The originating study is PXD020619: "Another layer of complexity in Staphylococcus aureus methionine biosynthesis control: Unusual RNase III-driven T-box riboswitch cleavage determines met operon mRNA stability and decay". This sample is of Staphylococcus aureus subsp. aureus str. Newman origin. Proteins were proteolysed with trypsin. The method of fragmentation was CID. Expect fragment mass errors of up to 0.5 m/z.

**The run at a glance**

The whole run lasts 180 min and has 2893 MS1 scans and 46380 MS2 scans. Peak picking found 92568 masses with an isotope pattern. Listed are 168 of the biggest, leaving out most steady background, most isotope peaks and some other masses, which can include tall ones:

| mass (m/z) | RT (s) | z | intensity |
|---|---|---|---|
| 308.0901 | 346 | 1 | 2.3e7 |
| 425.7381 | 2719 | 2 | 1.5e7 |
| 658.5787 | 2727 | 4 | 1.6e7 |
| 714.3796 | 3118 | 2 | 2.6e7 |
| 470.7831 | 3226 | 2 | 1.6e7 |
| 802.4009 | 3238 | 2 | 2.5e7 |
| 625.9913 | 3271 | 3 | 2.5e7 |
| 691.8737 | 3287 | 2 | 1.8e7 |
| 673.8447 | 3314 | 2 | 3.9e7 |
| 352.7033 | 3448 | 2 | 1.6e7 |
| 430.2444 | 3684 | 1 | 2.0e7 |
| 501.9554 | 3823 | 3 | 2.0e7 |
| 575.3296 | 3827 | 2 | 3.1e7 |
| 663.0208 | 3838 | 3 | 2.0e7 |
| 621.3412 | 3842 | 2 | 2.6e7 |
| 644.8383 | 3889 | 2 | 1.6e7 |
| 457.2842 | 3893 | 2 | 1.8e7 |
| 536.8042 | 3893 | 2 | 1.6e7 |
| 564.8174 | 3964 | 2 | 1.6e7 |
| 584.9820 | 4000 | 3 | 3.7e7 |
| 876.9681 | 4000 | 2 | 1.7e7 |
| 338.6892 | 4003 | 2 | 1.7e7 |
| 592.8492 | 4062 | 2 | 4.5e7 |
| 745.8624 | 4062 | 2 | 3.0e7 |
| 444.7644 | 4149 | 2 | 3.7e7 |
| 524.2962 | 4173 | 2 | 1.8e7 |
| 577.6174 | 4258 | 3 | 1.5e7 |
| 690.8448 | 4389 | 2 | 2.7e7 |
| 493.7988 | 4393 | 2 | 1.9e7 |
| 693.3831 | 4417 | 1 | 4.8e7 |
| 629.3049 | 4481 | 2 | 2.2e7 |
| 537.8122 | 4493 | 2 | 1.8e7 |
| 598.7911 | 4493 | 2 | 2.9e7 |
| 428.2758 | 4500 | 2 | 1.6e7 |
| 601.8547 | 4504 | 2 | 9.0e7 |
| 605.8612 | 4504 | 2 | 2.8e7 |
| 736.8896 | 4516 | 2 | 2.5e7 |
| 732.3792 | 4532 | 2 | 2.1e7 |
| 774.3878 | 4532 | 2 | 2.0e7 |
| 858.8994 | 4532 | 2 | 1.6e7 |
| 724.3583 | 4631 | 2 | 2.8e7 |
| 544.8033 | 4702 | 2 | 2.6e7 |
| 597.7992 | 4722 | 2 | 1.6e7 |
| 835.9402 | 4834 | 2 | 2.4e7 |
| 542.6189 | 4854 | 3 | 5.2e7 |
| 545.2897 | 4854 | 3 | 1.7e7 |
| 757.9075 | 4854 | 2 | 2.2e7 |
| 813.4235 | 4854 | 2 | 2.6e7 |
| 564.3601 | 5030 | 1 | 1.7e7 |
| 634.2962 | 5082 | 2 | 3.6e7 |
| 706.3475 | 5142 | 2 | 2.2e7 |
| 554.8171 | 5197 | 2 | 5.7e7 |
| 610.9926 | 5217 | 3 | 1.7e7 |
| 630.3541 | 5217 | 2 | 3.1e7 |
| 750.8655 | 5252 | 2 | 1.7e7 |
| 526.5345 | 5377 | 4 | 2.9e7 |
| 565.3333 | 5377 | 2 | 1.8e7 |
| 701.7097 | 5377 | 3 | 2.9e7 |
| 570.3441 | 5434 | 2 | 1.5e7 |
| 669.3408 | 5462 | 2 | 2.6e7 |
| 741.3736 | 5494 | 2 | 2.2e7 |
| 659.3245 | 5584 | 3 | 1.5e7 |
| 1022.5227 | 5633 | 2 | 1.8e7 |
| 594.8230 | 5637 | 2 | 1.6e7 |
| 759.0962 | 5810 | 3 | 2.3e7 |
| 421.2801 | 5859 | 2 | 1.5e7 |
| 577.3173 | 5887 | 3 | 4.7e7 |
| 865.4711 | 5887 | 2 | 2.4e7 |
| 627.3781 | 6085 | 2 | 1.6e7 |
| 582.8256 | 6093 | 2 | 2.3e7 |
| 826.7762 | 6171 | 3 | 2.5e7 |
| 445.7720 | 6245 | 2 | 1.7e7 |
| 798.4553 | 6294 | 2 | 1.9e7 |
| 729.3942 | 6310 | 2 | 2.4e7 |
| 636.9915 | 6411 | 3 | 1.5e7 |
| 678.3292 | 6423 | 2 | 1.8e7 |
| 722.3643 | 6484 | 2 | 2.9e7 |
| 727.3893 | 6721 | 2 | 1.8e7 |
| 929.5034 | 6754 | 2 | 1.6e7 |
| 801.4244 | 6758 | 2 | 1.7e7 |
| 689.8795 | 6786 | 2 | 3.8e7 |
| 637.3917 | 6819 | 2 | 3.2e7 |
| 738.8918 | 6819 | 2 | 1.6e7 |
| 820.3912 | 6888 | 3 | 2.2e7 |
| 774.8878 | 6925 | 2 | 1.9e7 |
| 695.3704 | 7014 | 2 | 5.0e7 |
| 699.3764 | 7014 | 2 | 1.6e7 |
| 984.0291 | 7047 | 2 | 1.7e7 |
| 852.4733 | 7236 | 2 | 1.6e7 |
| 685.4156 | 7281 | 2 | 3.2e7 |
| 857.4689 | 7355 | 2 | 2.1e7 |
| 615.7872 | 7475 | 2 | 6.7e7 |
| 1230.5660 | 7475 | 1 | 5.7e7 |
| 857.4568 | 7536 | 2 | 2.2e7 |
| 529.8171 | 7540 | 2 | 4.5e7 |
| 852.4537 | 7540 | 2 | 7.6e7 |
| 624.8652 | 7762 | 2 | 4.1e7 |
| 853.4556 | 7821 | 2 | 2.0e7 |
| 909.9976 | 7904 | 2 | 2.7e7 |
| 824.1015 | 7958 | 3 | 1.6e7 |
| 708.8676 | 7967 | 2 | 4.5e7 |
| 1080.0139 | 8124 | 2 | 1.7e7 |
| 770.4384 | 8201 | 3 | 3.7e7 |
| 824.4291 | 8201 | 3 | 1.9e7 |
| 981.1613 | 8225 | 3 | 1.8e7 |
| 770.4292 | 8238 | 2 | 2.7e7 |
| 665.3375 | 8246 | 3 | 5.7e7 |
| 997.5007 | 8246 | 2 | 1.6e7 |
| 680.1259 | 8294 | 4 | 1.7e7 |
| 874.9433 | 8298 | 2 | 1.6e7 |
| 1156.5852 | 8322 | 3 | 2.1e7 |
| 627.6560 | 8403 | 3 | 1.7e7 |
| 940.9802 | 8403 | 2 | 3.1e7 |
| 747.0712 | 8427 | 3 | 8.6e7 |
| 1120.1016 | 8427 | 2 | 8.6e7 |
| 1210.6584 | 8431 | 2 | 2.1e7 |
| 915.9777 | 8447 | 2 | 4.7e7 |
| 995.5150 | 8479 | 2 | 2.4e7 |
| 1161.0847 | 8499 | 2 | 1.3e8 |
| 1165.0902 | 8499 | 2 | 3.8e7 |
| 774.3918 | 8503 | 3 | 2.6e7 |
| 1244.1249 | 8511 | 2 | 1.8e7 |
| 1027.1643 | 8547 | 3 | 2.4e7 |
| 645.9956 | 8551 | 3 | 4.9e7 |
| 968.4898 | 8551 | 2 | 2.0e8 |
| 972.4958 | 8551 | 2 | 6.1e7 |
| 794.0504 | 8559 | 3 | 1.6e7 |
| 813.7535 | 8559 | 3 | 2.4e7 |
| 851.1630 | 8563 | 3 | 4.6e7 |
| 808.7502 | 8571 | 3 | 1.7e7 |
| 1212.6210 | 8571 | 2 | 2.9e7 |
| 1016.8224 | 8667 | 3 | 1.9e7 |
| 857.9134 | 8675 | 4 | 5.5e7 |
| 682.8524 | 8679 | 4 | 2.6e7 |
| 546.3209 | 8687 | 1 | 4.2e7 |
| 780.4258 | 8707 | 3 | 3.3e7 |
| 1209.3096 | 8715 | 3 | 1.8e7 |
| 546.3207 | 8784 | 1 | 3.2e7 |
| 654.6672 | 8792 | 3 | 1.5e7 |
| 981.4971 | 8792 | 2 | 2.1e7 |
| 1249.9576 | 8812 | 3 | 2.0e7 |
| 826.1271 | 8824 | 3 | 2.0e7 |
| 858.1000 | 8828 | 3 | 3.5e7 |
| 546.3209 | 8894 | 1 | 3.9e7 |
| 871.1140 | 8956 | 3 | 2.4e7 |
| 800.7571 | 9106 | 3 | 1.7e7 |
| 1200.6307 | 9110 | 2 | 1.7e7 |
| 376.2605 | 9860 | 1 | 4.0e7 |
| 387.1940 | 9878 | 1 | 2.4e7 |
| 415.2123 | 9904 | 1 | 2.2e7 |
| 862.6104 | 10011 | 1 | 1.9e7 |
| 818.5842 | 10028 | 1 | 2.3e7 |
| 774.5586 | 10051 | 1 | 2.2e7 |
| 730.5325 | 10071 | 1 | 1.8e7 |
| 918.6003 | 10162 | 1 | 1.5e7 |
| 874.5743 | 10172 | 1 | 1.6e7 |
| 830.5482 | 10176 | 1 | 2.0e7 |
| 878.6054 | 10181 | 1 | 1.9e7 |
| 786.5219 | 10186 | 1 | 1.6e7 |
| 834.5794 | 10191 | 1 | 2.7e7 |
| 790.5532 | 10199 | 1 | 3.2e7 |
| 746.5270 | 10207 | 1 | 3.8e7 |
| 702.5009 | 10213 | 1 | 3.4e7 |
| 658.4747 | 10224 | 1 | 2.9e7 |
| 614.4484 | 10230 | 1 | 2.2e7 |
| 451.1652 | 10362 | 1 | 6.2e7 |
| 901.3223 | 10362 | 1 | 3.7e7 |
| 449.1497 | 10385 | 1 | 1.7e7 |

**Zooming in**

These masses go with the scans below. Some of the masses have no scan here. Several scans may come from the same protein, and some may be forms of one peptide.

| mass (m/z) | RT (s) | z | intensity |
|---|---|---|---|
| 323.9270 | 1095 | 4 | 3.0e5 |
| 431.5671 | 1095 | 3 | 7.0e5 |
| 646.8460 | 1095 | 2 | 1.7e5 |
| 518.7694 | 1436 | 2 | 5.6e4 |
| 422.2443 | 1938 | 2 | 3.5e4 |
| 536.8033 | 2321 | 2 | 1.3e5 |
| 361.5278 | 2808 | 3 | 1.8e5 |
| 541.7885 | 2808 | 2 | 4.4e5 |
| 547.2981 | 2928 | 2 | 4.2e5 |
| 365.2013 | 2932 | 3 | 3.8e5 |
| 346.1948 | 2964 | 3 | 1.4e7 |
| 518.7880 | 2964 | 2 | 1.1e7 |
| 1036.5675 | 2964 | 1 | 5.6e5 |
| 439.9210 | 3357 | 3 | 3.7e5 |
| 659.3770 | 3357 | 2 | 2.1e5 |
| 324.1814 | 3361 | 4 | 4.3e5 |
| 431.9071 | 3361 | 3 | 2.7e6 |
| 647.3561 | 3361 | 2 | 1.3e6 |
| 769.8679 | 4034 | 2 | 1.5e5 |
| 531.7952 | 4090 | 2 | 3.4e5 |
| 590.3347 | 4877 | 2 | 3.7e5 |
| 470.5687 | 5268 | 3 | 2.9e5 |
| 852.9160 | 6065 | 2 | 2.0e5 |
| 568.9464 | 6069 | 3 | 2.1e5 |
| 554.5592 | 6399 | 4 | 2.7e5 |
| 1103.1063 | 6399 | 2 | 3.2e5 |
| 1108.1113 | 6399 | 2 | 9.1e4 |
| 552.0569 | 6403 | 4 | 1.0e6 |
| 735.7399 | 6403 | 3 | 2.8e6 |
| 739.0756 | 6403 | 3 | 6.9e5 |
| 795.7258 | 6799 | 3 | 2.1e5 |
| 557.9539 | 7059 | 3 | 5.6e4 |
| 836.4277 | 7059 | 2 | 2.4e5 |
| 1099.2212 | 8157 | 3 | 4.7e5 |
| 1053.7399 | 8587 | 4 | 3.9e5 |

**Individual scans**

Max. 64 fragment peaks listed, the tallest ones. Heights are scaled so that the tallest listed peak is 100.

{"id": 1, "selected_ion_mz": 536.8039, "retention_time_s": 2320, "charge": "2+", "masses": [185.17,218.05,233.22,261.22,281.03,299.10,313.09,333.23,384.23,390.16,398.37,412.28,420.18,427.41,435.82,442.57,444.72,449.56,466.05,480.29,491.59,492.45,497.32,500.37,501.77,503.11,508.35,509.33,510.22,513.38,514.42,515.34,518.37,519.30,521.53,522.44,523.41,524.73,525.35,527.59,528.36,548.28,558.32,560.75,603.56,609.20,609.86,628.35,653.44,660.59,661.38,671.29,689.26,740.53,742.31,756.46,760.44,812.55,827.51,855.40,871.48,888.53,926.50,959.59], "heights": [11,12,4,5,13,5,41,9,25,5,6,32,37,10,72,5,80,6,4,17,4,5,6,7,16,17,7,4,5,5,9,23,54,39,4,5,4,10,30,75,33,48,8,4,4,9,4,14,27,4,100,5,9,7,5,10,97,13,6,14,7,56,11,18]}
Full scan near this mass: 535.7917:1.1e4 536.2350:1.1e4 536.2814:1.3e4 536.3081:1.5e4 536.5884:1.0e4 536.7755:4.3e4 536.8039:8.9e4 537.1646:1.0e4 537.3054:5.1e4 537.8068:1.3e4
Peak annotations: b2 185.17, y2 218.05, b3 313.09, y3 333.23, a4 384.23, b4 412.28, y4 420.18, y8^2 444.72, y9^2 480.29, a5 497.32, b5-17 508.35, b5 525.35, prec-18^2 527.59, y5 548.28, b6 653.44, y6 661.38, b7 740.53, y7 760.44, a8 827.51, b8 855.40, y8-17 871.48, y8 888.53, b9 926.50, y9 959.59
ID: IAQVLQSDAK - 0.99

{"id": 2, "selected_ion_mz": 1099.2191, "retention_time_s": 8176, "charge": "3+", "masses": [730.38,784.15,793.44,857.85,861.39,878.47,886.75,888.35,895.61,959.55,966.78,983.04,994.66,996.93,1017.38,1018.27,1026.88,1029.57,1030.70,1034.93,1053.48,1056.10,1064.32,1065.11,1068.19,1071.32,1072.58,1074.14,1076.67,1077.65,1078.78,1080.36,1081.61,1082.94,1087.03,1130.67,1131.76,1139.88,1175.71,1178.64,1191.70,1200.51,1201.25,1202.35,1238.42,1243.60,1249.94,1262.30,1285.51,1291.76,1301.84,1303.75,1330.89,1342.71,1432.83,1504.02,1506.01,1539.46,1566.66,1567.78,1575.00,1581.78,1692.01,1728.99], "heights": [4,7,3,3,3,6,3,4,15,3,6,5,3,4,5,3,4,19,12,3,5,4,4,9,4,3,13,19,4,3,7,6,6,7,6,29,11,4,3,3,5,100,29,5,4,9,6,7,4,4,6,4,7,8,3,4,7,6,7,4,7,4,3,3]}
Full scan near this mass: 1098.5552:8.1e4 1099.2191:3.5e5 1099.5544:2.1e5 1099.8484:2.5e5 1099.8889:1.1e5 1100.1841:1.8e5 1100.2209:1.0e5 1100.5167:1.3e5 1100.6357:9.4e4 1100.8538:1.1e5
Peak annotations: b20^2 1065.11, y15 1566.66, y15 iso1 1567.78, b15 1581.78
ID: AIEINDHVALVSDGFFPMGDTVELAAQHGIK at M+1 - 0.70

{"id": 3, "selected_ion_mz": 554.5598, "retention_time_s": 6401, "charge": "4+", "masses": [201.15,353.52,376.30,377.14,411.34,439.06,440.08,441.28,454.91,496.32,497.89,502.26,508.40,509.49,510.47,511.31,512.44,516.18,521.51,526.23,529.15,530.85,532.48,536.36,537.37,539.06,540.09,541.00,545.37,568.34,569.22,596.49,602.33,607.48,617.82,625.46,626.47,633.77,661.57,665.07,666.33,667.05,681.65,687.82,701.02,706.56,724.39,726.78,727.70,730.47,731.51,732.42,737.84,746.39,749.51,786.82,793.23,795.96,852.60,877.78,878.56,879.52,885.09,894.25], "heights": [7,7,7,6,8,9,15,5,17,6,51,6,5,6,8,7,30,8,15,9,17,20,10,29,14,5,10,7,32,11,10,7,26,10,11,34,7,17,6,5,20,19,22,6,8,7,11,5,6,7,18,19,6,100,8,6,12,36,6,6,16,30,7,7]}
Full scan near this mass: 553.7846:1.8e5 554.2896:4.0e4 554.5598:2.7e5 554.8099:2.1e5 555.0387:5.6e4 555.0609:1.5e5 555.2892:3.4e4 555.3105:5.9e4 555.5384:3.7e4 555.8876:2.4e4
Peak annotations: y3 411.34, b4 439.06, b13^3 497.89, y4 512.44, b10^2 536.36, y5-18 607.48, b11^2 617.82, y5 625.46, y5 iso1 626.47, y11^2 666.33, y6-18 706.56, y6 724.39, b13^2 746.39, b14^2 795.96, b15^2 852.60
ID: HVTTIVHPADYQEVLTLLR[Label:13C(6)15N(4)] - 0.99

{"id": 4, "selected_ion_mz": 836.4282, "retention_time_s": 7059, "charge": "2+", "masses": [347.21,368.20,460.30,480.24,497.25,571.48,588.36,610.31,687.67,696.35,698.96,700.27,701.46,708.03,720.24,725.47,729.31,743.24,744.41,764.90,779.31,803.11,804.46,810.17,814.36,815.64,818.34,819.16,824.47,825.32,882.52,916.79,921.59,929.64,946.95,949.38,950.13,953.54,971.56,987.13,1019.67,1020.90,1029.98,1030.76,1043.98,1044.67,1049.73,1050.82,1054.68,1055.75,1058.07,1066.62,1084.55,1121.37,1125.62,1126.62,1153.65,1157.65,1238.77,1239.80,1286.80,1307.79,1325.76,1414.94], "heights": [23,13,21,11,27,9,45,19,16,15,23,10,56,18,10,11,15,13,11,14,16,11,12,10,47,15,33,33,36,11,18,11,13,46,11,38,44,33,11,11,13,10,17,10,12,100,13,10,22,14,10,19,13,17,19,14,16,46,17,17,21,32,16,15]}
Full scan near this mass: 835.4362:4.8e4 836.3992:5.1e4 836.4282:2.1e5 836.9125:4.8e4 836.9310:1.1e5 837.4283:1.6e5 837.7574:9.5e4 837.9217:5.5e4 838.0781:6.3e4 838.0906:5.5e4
Peak annotations: y3 347.21, b3-18 368.20, y4 460.30, b4-18 497.25, y5 588.36, b5-18 610.31, y6 701.46, y12^2 708.03, b6 743.24, y7 814.36, y8 929.64, b8 971.56, y9 1044.67, b9-18 1066.62, b9 1084.55, y10 1157.65, y11 1286.80, b11 1325.76
ID: EQQELDDIIQIAEK - 0.99

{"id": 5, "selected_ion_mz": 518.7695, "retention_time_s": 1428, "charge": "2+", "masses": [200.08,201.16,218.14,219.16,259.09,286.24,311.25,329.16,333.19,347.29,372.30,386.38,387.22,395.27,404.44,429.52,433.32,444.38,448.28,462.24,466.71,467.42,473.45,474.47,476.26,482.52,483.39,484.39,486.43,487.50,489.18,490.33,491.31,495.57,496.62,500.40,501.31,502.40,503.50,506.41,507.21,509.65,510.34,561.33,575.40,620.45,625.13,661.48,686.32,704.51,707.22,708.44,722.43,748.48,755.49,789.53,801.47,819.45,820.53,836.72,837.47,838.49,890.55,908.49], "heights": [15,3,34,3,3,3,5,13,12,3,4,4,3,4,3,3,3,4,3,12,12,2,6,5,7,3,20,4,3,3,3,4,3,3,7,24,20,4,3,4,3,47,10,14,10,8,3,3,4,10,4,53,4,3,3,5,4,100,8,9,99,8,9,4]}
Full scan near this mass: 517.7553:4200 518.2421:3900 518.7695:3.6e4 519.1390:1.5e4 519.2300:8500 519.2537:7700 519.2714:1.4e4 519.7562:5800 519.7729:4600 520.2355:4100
Peak annotations: b2 200.08, y2 218.14, b3-18 311.25, b3 329.16, y3 333.19, a4 448.28, y4 462.24, b4 476.26, y8^2 483.39, prec-18^2 509.65, y5 561.33, b5 575.40, b6-18 686.32, b6 704.51, y6 708.44, b7-18 801.47, b7 819.45, b7 iso1 820.53, y7 837.47, y7 iso1 838.49, b8 890.55
ID: AKEFVEN[Deamidated]AK - 0.99

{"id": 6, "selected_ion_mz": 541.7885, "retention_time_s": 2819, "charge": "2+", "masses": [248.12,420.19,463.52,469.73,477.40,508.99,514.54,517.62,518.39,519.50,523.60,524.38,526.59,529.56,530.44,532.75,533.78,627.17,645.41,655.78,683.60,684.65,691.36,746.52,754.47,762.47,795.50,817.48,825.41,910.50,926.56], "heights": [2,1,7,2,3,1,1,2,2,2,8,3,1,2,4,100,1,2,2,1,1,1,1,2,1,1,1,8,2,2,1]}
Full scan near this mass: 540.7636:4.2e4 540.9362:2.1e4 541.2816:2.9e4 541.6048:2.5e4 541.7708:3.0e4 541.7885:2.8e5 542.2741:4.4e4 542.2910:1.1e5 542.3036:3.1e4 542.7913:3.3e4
Peak annotations: b2-18 248.12, y8^2 477.40, y4 530.44, prec-18^2 532.75, y7 817.48
ID: EK[Label:13C(6)15N(2)]ATDFIDK[Label:13C(6)15N(2)] - 0.99

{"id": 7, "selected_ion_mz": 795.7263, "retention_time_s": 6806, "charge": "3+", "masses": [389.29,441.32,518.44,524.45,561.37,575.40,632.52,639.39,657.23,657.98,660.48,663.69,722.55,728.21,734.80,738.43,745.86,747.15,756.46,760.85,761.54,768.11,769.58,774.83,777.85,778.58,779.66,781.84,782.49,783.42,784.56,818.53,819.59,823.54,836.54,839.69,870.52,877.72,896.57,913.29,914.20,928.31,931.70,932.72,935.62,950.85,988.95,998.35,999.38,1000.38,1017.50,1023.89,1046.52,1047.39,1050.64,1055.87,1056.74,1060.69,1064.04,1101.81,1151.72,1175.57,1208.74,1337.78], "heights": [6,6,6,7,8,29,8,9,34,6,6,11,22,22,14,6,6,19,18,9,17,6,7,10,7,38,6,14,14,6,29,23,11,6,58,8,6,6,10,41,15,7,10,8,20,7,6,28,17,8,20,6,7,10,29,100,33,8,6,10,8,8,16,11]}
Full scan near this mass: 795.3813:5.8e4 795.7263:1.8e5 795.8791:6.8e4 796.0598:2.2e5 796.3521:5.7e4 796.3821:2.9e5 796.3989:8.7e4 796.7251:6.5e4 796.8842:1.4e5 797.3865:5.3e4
Peak annotations: b5 561.37, y6 632.52, y12^2 657.23, b11^2 663.69, b12^2 728.21, b20^3 or y20^3 747.15, y7 761.54, y14^2 781.84, b13^2 784.56, y8 818.53, y8 iso1 819.59, b7 823.54, y15^2 839.69, b15^2 877.72, y16^2 913.29, y9 931.70, y18-18^2 988.95, y18^2 998.35, y19-18^2 1046.52, y19^2 1055.87, y10 1060.69, y11 1175.57
ID: FKDGIFDYSHDELGETIASIK - 0.99

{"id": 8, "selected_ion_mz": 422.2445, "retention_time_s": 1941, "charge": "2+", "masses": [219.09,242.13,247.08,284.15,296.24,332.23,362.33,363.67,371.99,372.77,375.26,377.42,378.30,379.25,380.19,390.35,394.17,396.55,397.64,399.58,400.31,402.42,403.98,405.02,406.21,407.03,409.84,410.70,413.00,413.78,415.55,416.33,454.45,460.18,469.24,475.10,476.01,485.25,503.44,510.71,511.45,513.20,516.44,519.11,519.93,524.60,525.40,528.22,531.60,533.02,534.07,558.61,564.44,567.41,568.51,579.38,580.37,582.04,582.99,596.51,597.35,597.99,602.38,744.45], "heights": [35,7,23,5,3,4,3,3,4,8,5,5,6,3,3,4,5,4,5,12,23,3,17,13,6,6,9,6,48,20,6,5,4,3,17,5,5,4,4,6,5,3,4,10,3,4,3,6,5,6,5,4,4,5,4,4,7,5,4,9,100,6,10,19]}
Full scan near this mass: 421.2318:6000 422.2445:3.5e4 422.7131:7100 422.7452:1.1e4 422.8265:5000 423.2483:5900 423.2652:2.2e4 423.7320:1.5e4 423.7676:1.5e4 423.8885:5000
Peak annotations: a2 219.09, y2 242.13, b2 247.08, y6^2 372.77, b3 375.26, prec-18^2 413.00, y4 469.24, y5-18 579.38, y5 597.35, b5 602.38, y6 744.45
ID: VFQNISK[Label:13C(6)15N(2)] - 0.95

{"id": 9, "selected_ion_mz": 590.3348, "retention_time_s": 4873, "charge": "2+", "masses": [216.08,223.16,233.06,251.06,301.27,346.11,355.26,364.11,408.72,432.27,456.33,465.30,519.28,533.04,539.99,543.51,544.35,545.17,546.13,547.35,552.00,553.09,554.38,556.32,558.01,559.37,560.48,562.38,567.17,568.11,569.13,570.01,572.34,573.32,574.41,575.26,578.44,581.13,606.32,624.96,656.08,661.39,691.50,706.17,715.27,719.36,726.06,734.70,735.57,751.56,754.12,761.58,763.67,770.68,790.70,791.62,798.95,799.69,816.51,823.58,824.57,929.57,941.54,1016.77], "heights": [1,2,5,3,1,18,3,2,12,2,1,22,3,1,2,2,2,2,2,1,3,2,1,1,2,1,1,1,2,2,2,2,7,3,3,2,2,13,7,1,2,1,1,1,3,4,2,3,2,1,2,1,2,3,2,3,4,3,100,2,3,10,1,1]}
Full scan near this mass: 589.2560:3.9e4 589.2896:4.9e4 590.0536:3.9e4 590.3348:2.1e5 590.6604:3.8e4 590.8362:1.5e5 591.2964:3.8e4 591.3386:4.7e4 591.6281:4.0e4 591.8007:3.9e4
Peak annotations: b2-18 233.06, b2 251.06, b3-18 346.11, y8^2 408.72, y9^2 465.30, y5 519.28, prec-18^2 581.13, y6 606.32, y7 719.36, y8 816.51, y9 929.57
ID: YSLPISSITAK - 0.99

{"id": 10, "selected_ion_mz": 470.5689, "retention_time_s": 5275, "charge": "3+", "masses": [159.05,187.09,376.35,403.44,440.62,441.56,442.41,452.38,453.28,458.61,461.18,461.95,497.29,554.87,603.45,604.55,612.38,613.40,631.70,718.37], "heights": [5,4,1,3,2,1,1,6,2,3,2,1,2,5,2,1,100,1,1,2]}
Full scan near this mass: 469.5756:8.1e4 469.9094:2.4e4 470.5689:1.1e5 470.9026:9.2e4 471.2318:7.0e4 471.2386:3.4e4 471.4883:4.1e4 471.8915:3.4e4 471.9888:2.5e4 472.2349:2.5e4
Peak annotations: a2 159.05, b2 187.09, y9^2 554.87, y10^2 612.38
ID: SVDDIEGYLKDR - 0.90

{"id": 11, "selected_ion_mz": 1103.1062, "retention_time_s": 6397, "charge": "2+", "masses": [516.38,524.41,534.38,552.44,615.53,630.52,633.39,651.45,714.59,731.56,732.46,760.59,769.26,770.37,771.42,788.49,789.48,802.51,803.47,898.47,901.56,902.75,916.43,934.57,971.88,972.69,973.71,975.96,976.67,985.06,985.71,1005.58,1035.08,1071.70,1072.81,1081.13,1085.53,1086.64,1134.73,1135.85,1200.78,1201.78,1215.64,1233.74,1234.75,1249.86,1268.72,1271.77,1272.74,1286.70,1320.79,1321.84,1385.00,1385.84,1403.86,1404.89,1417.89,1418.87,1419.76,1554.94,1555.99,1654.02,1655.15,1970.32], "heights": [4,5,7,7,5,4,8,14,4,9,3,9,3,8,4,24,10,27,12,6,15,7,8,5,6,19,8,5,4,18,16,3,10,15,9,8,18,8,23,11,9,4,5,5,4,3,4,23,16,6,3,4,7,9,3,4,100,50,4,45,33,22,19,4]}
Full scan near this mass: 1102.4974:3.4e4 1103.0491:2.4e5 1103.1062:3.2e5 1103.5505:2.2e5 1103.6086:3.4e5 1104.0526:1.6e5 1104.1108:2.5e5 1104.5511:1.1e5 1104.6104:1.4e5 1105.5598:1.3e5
Peak annotations: a5 524.41, b5-18 534.38, b5 552.44, y5 615.53, b6-18 633.39, b6 651.45, y6 714.59, a7 760.59, b7 788.49, b7 iso1 789.48, y16^2 934.57, y8 971.88, y17^2 985.06, b10 1071.70, b10 iso1 1072.81, y9 1134.73, y9 iso1 1135.85, b11 1234.75, y10 1249.86, y11 1320.79, y12 1417.89, y12 iso1 1418.87, y13 1554.94, y13 iso1 1555.99, y14 1654.02, y14 iso1 1655.15
ID: HVTTIVHPADYQEVLTLLR - 0.99

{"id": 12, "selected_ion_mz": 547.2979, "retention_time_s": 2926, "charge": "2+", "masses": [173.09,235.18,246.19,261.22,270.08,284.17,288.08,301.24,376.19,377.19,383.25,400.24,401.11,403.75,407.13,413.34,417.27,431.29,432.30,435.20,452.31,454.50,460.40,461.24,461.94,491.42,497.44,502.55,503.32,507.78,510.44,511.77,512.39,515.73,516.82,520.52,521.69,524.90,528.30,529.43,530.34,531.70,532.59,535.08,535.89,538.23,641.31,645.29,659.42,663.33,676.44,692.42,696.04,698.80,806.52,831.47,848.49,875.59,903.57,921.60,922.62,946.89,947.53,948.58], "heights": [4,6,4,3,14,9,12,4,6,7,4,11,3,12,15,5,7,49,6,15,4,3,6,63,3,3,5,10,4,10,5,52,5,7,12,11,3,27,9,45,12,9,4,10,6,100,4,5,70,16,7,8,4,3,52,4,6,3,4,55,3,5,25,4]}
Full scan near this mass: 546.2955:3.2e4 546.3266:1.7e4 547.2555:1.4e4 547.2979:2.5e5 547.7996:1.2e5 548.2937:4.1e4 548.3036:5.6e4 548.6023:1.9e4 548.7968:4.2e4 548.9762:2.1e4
Peak annotations: b2 173.09, y2 246.19, b3-18 270.08, b3 288.08, y6^2 403.75, y3-18 413.34, b4-18 417.27, y3 431.29, y3 iso1 432.30, b4 435.20, y7^2 461.24, y8^2 511.77, y4-18 528.30, prec-18^2 538.23, b6-18 645.29, y5 659.42, b6 663.33, y6 806.52, b7-17 831.47, b7 848.49, y7-18 903.57, y7 921.60, y7 iso1 922.62, b8 947.53, b8 iso1 948.58
ID: ATDFIDK[Carbamidomethyl]VK - 0.90

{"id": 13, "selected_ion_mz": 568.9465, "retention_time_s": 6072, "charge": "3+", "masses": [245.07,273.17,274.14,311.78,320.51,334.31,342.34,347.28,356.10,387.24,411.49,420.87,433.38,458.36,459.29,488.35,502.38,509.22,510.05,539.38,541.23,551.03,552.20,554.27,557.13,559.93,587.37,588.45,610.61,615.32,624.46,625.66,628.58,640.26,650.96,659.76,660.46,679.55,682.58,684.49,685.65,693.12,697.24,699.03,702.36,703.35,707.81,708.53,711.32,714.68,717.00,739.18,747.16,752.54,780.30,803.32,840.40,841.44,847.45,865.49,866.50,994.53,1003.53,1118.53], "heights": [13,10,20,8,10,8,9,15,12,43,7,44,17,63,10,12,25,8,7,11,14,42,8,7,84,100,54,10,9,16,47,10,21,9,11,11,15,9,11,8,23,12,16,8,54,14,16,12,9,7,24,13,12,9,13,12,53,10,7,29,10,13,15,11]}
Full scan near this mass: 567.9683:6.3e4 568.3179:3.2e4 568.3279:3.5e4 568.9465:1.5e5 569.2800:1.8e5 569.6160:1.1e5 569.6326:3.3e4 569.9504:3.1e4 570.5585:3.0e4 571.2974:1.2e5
Peak annotations: b2 273.17, y2 274.14, y3 387.24, b7^2 420.87, y7^2 433.38, y4 458.36, y4 iso1 459.29, b8^2 502.38, b4 539.38, b9-18^2 551.03, b9^2 559.93, y5 587.37, y5 iso1 588.45, b10-18^2 615.32, b10^2 624.46, b5 640.26, b11-18^2 650.96, b11^2 659.76, y6-18 684.49, y6 702.36, y6 iso1 703.35, b6 711.32, y12^2 717.00, b7 840.40, b7 iso1 841.44, y7-18 847.45, y7 865.49, y7 iso1 866.50, y8 994.53, b8 1003.53, b9 1118.53
ID: [Delta:H(2)C(2)]-VFEHTAEYDEAIVR - 0.40

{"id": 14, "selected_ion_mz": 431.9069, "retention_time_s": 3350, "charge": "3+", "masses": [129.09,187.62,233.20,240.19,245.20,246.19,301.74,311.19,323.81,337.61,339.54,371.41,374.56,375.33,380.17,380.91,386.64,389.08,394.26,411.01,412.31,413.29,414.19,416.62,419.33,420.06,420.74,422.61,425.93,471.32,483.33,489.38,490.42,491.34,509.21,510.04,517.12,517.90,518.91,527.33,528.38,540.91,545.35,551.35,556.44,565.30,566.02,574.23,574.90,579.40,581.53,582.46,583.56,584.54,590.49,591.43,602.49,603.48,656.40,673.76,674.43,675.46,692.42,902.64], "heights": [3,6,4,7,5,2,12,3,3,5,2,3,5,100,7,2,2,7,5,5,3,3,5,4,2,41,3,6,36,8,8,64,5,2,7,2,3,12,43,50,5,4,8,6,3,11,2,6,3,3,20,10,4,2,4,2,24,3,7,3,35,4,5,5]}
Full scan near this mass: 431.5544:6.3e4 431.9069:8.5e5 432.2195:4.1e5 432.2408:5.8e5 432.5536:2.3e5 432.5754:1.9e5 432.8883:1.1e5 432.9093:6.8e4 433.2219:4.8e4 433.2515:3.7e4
Peak annotations: b2-18 240.19, y5^2 301.74, y6^2 375.33, b4-18 412.31, b4-17 413.29, prec-18^3 425.93, y4-18 471.32, y8^2 483.33, y4 489.38, y4 iso1 490.42, y9^2 518.91, b5-18 527.33, b5-18 iso1 528.38, b5 545.35, b10-18^2 565.30, y5 602.49, y5 iso1 603.48, b6-18 674.43, b6-18 iso1 675.46, b6 692.42
ID: EKATDFIDKVK - 0.99

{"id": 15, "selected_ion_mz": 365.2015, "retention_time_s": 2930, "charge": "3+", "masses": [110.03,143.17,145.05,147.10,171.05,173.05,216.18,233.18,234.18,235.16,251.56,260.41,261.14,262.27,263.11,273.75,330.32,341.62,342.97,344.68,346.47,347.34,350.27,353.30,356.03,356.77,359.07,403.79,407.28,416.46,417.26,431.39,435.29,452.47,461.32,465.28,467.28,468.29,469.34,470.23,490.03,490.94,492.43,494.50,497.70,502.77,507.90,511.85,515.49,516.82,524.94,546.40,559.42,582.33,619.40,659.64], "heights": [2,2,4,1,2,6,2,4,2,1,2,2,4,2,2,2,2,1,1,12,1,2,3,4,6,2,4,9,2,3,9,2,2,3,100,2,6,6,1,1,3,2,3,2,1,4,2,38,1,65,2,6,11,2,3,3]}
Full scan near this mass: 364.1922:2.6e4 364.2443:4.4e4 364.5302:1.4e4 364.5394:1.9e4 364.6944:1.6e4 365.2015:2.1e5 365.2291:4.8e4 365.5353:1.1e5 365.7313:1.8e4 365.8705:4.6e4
Same neutral mass as scan 12, in a different charge state and at about the same time. Recurring here: that scan's b2, b4, y3, y5, y6^2, y7^2 and y8^2.
Peak annotations: b2 173.05, y6^2 403.79, b4-18 417.26, y3 431.39, b4 435.29, y7^2 461.32, y8^2 511.85, y4 546.40, y5 659.64
ID: ATDFIDK[Carbamidomethyl]VK - 0.70

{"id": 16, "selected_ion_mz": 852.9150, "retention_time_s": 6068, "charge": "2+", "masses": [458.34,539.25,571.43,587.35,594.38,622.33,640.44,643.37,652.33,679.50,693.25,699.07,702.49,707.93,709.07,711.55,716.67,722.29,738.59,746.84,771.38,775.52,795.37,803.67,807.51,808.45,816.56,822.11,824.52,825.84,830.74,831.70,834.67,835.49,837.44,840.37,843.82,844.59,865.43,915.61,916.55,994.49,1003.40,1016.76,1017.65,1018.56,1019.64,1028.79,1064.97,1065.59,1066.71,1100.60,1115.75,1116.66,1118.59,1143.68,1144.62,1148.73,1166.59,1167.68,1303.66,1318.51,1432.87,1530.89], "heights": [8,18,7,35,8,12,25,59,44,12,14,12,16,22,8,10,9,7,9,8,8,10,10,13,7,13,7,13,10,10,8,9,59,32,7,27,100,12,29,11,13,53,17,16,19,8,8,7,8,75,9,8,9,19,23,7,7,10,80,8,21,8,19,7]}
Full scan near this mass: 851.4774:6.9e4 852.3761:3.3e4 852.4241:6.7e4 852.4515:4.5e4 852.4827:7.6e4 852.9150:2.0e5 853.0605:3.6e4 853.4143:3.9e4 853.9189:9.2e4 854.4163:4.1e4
Peak annotations: y4 458.34, b4 539.25, y5 587.35, b5-18 622.33, b5 640.44, y11-18^2 643.37, y11^2 652.33, y6 702.49, b7 840.37, prec-18^2 843.82, y7 865.43, y8 994.49, b8 1003.40, y9 1065.59, y9 iso1 1066.71, b9 1118.59, y10 1166.59, y10 iso1 1167.68, y11 1303.66, b11 1318.51, b13 1530.89
ID: [Delta:H(2)C(2)]-VFEHTAEYDEAIVR - 0.65

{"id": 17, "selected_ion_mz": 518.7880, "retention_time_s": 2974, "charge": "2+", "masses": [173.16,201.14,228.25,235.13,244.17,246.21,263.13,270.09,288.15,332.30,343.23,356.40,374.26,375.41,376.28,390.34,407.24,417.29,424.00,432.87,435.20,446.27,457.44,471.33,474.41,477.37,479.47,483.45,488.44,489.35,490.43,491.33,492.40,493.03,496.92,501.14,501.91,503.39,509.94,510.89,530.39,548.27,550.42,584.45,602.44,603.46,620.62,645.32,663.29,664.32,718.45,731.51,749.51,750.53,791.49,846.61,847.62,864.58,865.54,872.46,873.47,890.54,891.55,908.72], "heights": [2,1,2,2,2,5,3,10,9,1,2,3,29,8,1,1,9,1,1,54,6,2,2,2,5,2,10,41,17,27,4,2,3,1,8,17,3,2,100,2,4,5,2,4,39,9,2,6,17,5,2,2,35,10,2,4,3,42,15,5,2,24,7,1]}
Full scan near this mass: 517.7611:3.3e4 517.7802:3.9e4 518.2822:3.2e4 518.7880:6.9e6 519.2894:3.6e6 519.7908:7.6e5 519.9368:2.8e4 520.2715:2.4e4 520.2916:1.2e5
Compared with scan 12, this peptide measures about 57.02 Da lighter. The peaks in common include that scan's b2, b3, b4, b6 and y2. Moved by the same mass: scan 12's b7 to 791.49, b8 to 890.54, y3 to 374.26, y5 to 602.44, y6 to 749.51.
Peak annotations: b2 173.16, y2 246.21, b3-18 270.09, b3 288.15, y3-18 356.40, y3 374.26, a4 407.24, y7^2 432.87, b4 435.20, y4-18 471.33, y8^2 483.45, y4 489.35, y4 iso1 490.43, prec-18^2 509.94, b5-18 530.39, b5 548.27, y5-18 584.45, y5 602.44, y5 iso1 603.46, b6-18 645.32, b6 663.29, b6 iso1 664.32, y6 749.51, y6 iso1 750.53, b7 791.49, y7-18 846.61, y7 864.58, y7 iso1 865.54, b8-18 872.46, b8 890.54, b8 iso1 891.55
ID: ATDFIDKVK - 0.99

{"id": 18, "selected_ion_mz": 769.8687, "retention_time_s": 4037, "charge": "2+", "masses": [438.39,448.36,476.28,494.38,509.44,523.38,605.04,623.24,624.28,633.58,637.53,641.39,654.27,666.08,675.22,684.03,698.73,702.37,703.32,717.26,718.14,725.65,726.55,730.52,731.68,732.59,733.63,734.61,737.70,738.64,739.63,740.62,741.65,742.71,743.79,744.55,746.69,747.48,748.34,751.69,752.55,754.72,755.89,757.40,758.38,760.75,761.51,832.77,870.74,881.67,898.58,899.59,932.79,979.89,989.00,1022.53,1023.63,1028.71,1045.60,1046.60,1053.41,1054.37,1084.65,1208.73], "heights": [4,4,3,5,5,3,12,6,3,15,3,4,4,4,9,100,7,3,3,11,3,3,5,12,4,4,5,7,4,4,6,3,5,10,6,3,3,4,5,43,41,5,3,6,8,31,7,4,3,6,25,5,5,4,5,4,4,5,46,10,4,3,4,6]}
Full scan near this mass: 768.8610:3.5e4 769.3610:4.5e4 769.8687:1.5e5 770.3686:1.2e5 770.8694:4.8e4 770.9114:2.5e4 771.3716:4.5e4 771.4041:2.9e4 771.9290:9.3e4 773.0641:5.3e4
Peak annotations: y3 438.39, b5-18 476.28, b5 494.38, y4 509.44, y9^2 605.04, y10^2 633.58, y5 637.53, b6 641.39, y11-18^2 675.22, y11^2 684.03, y6 751.69, prec-18^2 760.75, y7 898.58, y7 iso1 899.59, y8-17 1028.71, y8 1045.60, y8 iso1 1046.60, y9 1208.73
ID: GDTGYFFNQAYKK - 0.99

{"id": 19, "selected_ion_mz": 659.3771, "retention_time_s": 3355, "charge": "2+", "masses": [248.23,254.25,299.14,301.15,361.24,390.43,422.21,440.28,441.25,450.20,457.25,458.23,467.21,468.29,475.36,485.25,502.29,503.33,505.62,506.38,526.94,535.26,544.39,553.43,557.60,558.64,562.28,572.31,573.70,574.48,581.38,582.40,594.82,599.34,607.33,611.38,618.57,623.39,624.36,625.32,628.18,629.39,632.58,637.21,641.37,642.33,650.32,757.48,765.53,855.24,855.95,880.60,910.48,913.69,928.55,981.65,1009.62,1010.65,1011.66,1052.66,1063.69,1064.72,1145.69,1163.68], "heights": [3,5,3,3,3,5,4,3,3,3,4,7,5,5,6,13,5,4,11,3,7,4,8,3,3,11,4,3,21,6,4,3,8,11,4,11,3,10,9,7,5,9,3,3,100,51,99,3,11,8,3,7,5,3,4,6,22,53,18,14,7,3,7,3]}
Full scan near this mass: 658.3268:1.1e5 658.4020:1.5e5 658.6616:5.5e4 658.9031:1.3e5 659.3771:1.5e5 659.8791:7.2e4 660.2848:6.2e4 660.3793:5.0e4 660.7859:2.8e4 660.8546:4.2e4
Relative to scan 6, the neutral mass is about 235.18 Da heavier. Shifted by that mass, divided by the ion's charge: that scan's y4 to 765.53 (y6 here), y7 to 1052.66 (y9 here), y8^2 to 594.82 (y10^2 here).
Peak annotations: b2-18 248.23, y2 254.25, y3 390.43, y4 505.62, b5-18 535.26, b5 553.43, y10^2 594.82, y5 618.57, prec-18^2 650.32, y6 765.53, y7 880.60, b8-18 910.48, b8 928.55, y8 981.65, y9 1052.66, b10-18 1145.69, b10 1163.68
ID: EK[Label:13C(6)15N(2)]ATDFIDK[Label:13C(6)15N(2)]VK[Label:13C(6)15N(2)] - 0.99

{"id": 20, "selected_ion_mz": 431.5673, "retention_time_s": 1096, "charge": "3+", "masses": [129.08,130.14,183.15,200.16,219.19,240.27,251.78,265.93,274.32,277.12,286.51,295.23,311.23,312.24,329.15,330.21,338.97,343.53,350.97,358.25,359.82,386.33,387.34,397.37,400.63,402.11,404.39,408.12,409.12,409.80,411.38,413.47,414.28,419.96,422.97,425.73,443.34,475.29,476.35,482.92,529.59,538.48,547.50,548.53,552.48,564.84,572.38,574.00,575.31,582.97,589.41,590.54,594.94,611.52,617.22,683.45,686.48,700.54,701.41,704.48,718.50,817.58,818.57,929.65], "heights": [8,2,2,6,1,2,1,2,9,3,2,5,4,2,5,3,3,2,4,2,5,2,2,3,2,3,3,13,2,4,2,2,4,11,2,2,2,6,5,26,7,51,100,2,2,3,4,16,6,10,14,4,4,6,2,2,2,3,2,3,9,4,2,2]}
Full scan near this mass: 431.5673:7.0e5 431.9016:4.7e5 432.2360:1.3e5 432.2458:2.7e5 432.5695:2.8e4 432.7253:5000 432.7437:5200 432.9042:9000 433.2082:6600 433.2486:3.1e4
Compared with scan 5, this peptide measures about 256.16 Da heavier. The peaks in common include that scan's b2, b3, b5 and b6. Shifted by that mass, divided by the ion's charge: that scan's y3 to 589.41 (y5 here), y4 to 718.50 (y6 here), y5 to 817.58 (y7 here), y8^2 to 611.52 (y10^2 here).
Peak annotations: b2 200.16, y5^2 295.23, b3-18 311.23, b3 329.15, y3 404.39, y10^3 408.12, y4 475.29, y8^2 482.92, y9-18^2 538.48, y9^2 547.50, b10^2 574.00, b5 575.31, y5 589.41, y5 iso1 590.54, y10^2 611.52, b6 704.48, y6 718.50, y7 817.58
ID: AKEFVENAKEK - 0.99

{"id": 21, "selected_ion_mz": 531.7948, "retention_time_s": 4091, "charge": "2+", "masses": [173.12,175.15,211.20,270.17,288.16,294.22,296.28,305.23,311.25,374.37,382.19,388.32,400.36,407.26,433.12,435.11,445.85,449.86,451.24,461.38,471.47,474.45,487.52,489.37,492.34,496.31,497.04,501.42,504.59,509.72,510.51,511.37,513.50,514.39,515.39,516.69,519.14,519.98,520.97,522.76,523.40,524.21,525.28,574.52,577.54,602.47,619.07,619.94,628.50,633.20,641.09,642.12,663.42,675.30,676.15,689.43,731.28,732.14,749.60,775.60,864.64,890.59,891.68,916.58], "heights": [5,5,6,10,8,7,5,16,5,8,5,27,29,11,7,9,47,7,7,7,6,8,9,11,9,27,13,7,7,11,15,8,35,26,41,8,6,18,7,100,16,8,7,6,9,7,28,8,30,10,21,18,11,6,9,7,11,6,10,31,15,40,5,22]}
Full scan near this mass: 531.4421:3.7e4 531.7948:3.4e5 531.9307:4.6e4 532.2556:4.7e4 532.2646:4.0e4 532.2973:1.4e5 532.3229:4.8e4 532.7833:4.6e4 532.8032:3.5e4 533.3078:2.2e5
Peak annotations: none
ID: no reliable match

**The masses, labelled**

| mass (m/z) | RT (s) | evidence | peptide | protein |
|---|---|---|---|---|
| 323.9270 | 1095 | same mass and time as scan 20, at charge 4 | AKEFVENAKEK | SAV0840 |
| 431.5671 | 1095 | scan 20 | AKEFVENAKEK | SAV0840 |
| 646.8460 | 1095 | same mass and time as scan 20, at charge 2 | AKEFVENAKEK | SAV0840 |
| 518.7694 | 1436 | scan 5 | AKEFVEN[Deamidated]AK | SAV0840 |
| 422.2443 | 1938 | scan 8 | VFQNISK[Label:13C(6)15N(2)] | menG |
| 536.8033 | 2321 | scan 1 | IAQVLQSDAK | ABC transporter, substrate-binding protein (A0A0H3KDN6) |
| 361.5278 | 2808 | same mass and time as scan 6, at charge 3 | EK[Label:13C(6)15N(2)]ATDFIDK[Label:13C(6)15N(2)] | SAV0840 |
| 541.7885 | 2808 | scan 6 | EK[Label:13C(6)15N(2)]ATDFIDK[Label:13C(6)15N(2)] | SAV0840 |
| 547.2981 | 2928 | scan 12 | ATDFIDK[Carbamidomethyl]VK | SAV0840 |
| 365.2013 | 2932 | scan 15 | ATDFIDK[Carbamidomethyl]VK (uncertain) | SAV0840, if the peptide is right |
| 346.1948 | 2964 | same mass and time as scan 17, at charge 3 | ATDFIDKVK | SAV0840 |
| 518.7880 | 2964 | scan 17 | ATDFIDKVK | SAV0840 |
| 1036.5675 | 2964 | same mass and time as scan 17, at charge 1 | ATDFIDKVK | SAV0840 |
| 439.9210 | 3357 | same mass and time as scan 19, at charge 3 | EK[Label:13C(6)15N(2)]ATDFIDK[Label:13C(6)15N(2)]VK[Label:13C(6)15N(2)] | SAV0840 |
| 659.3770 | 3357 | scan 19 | EK[Label:13C(6)15N(2)]ATDFIDK[Label:13C(6)15N(2)]VK[Label:13C(6)15N(2)] | SAV0840 |
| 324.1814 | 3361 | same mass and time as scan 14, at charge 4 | EKATDFIDKVK | SAV0840 |
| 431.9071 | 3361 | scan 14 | EKATDFIDKVK | SAV0840 |
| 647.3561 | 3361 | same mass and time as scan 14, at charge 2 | EKATDFIDKVK | SAV0840 |
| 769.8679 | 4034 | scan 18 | GDTGYFFNQAYKK | ABC transporter, substrate-binding protein (A0A0H3KDN6) |
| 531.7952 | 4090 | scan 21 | unlabelled | - |
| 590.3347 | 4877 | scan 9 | YSLPISSITAK | ABC transporter, substrate-binding protein (A0A0H3KDN6) |
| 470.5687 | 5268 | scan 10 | SVDDIEGYLKDR | ABC transporter, substrate-binding protein (A0A0H3KDN6) |
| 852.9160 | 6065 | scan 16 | [Delta:H(2)C(2)]-VFEHTAEYDEAIVR (uncertain) | purH, if the peptide is right |
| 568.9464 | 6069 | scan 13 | [Delta:H(2)C(2)]-VFEHTAEYDEAIVR (only a guess) | purH, if the peptide is right |
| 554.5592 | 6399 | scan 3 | HVTTIVHPADYQEVLTLLR[Label:13C(6)15N(4)] | purH |
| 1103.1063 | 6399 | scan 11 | HVTTIVHPADYQEVLTLLR | purH |
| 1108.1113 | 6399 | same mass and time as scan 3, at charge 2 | HVTTIVHPADYQEVLTLLR[Label:13C(6)15N(4)] | purH |
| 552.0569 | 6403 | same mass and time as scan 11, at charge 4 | HVTTIVHPADYQEVLTLLR | purH |
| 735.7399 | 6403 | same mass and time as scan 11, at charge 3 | HVTTIVHPADYQEVLTLLR | purH |
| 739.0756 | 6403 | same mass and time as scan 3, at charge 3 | HVTTIVHPADYQEVLTLLR[Label:13C(6)15N(4)] | purH |
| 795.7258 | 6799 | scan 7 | FKDGIFDYSHDELGETIASIK | Aldo/keto reductase family protein (A0A0H3K8Q3) |
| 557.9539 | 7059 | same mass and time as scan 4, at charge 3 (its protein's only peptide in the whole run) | EQQELDDIIQIAEK | recX (rests on one peptide) |
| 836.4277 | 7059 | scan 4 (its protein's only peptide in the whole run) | EQQELDDIIQIAEK | recX (rests on one peptide) |
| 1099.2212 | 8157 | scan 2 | AIEINDHVALVSDGFFPMGDTVELAAQHGIK at M+1 (uncertain) | purH, if the peptide is right |
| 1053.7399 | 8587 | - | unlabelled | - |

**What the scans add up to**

- Scans 1, 9, 10 and 18: 4 peptides of ABC transporter, substrate-binding protein (NWMN_0173, A0A0H3KDN6). These scans cover residues 119-129, 349-358, 368-379 and 395-407 of its 491 residues.
- Scans 5, 6, 12, 14, 17, 19 and 20: 5 peptides of UPF0337 protein SAV0840 (SAV0840, Q99VG5). These scans cover residues 40-59 of its 64 residues. Scan 15 may belong here too.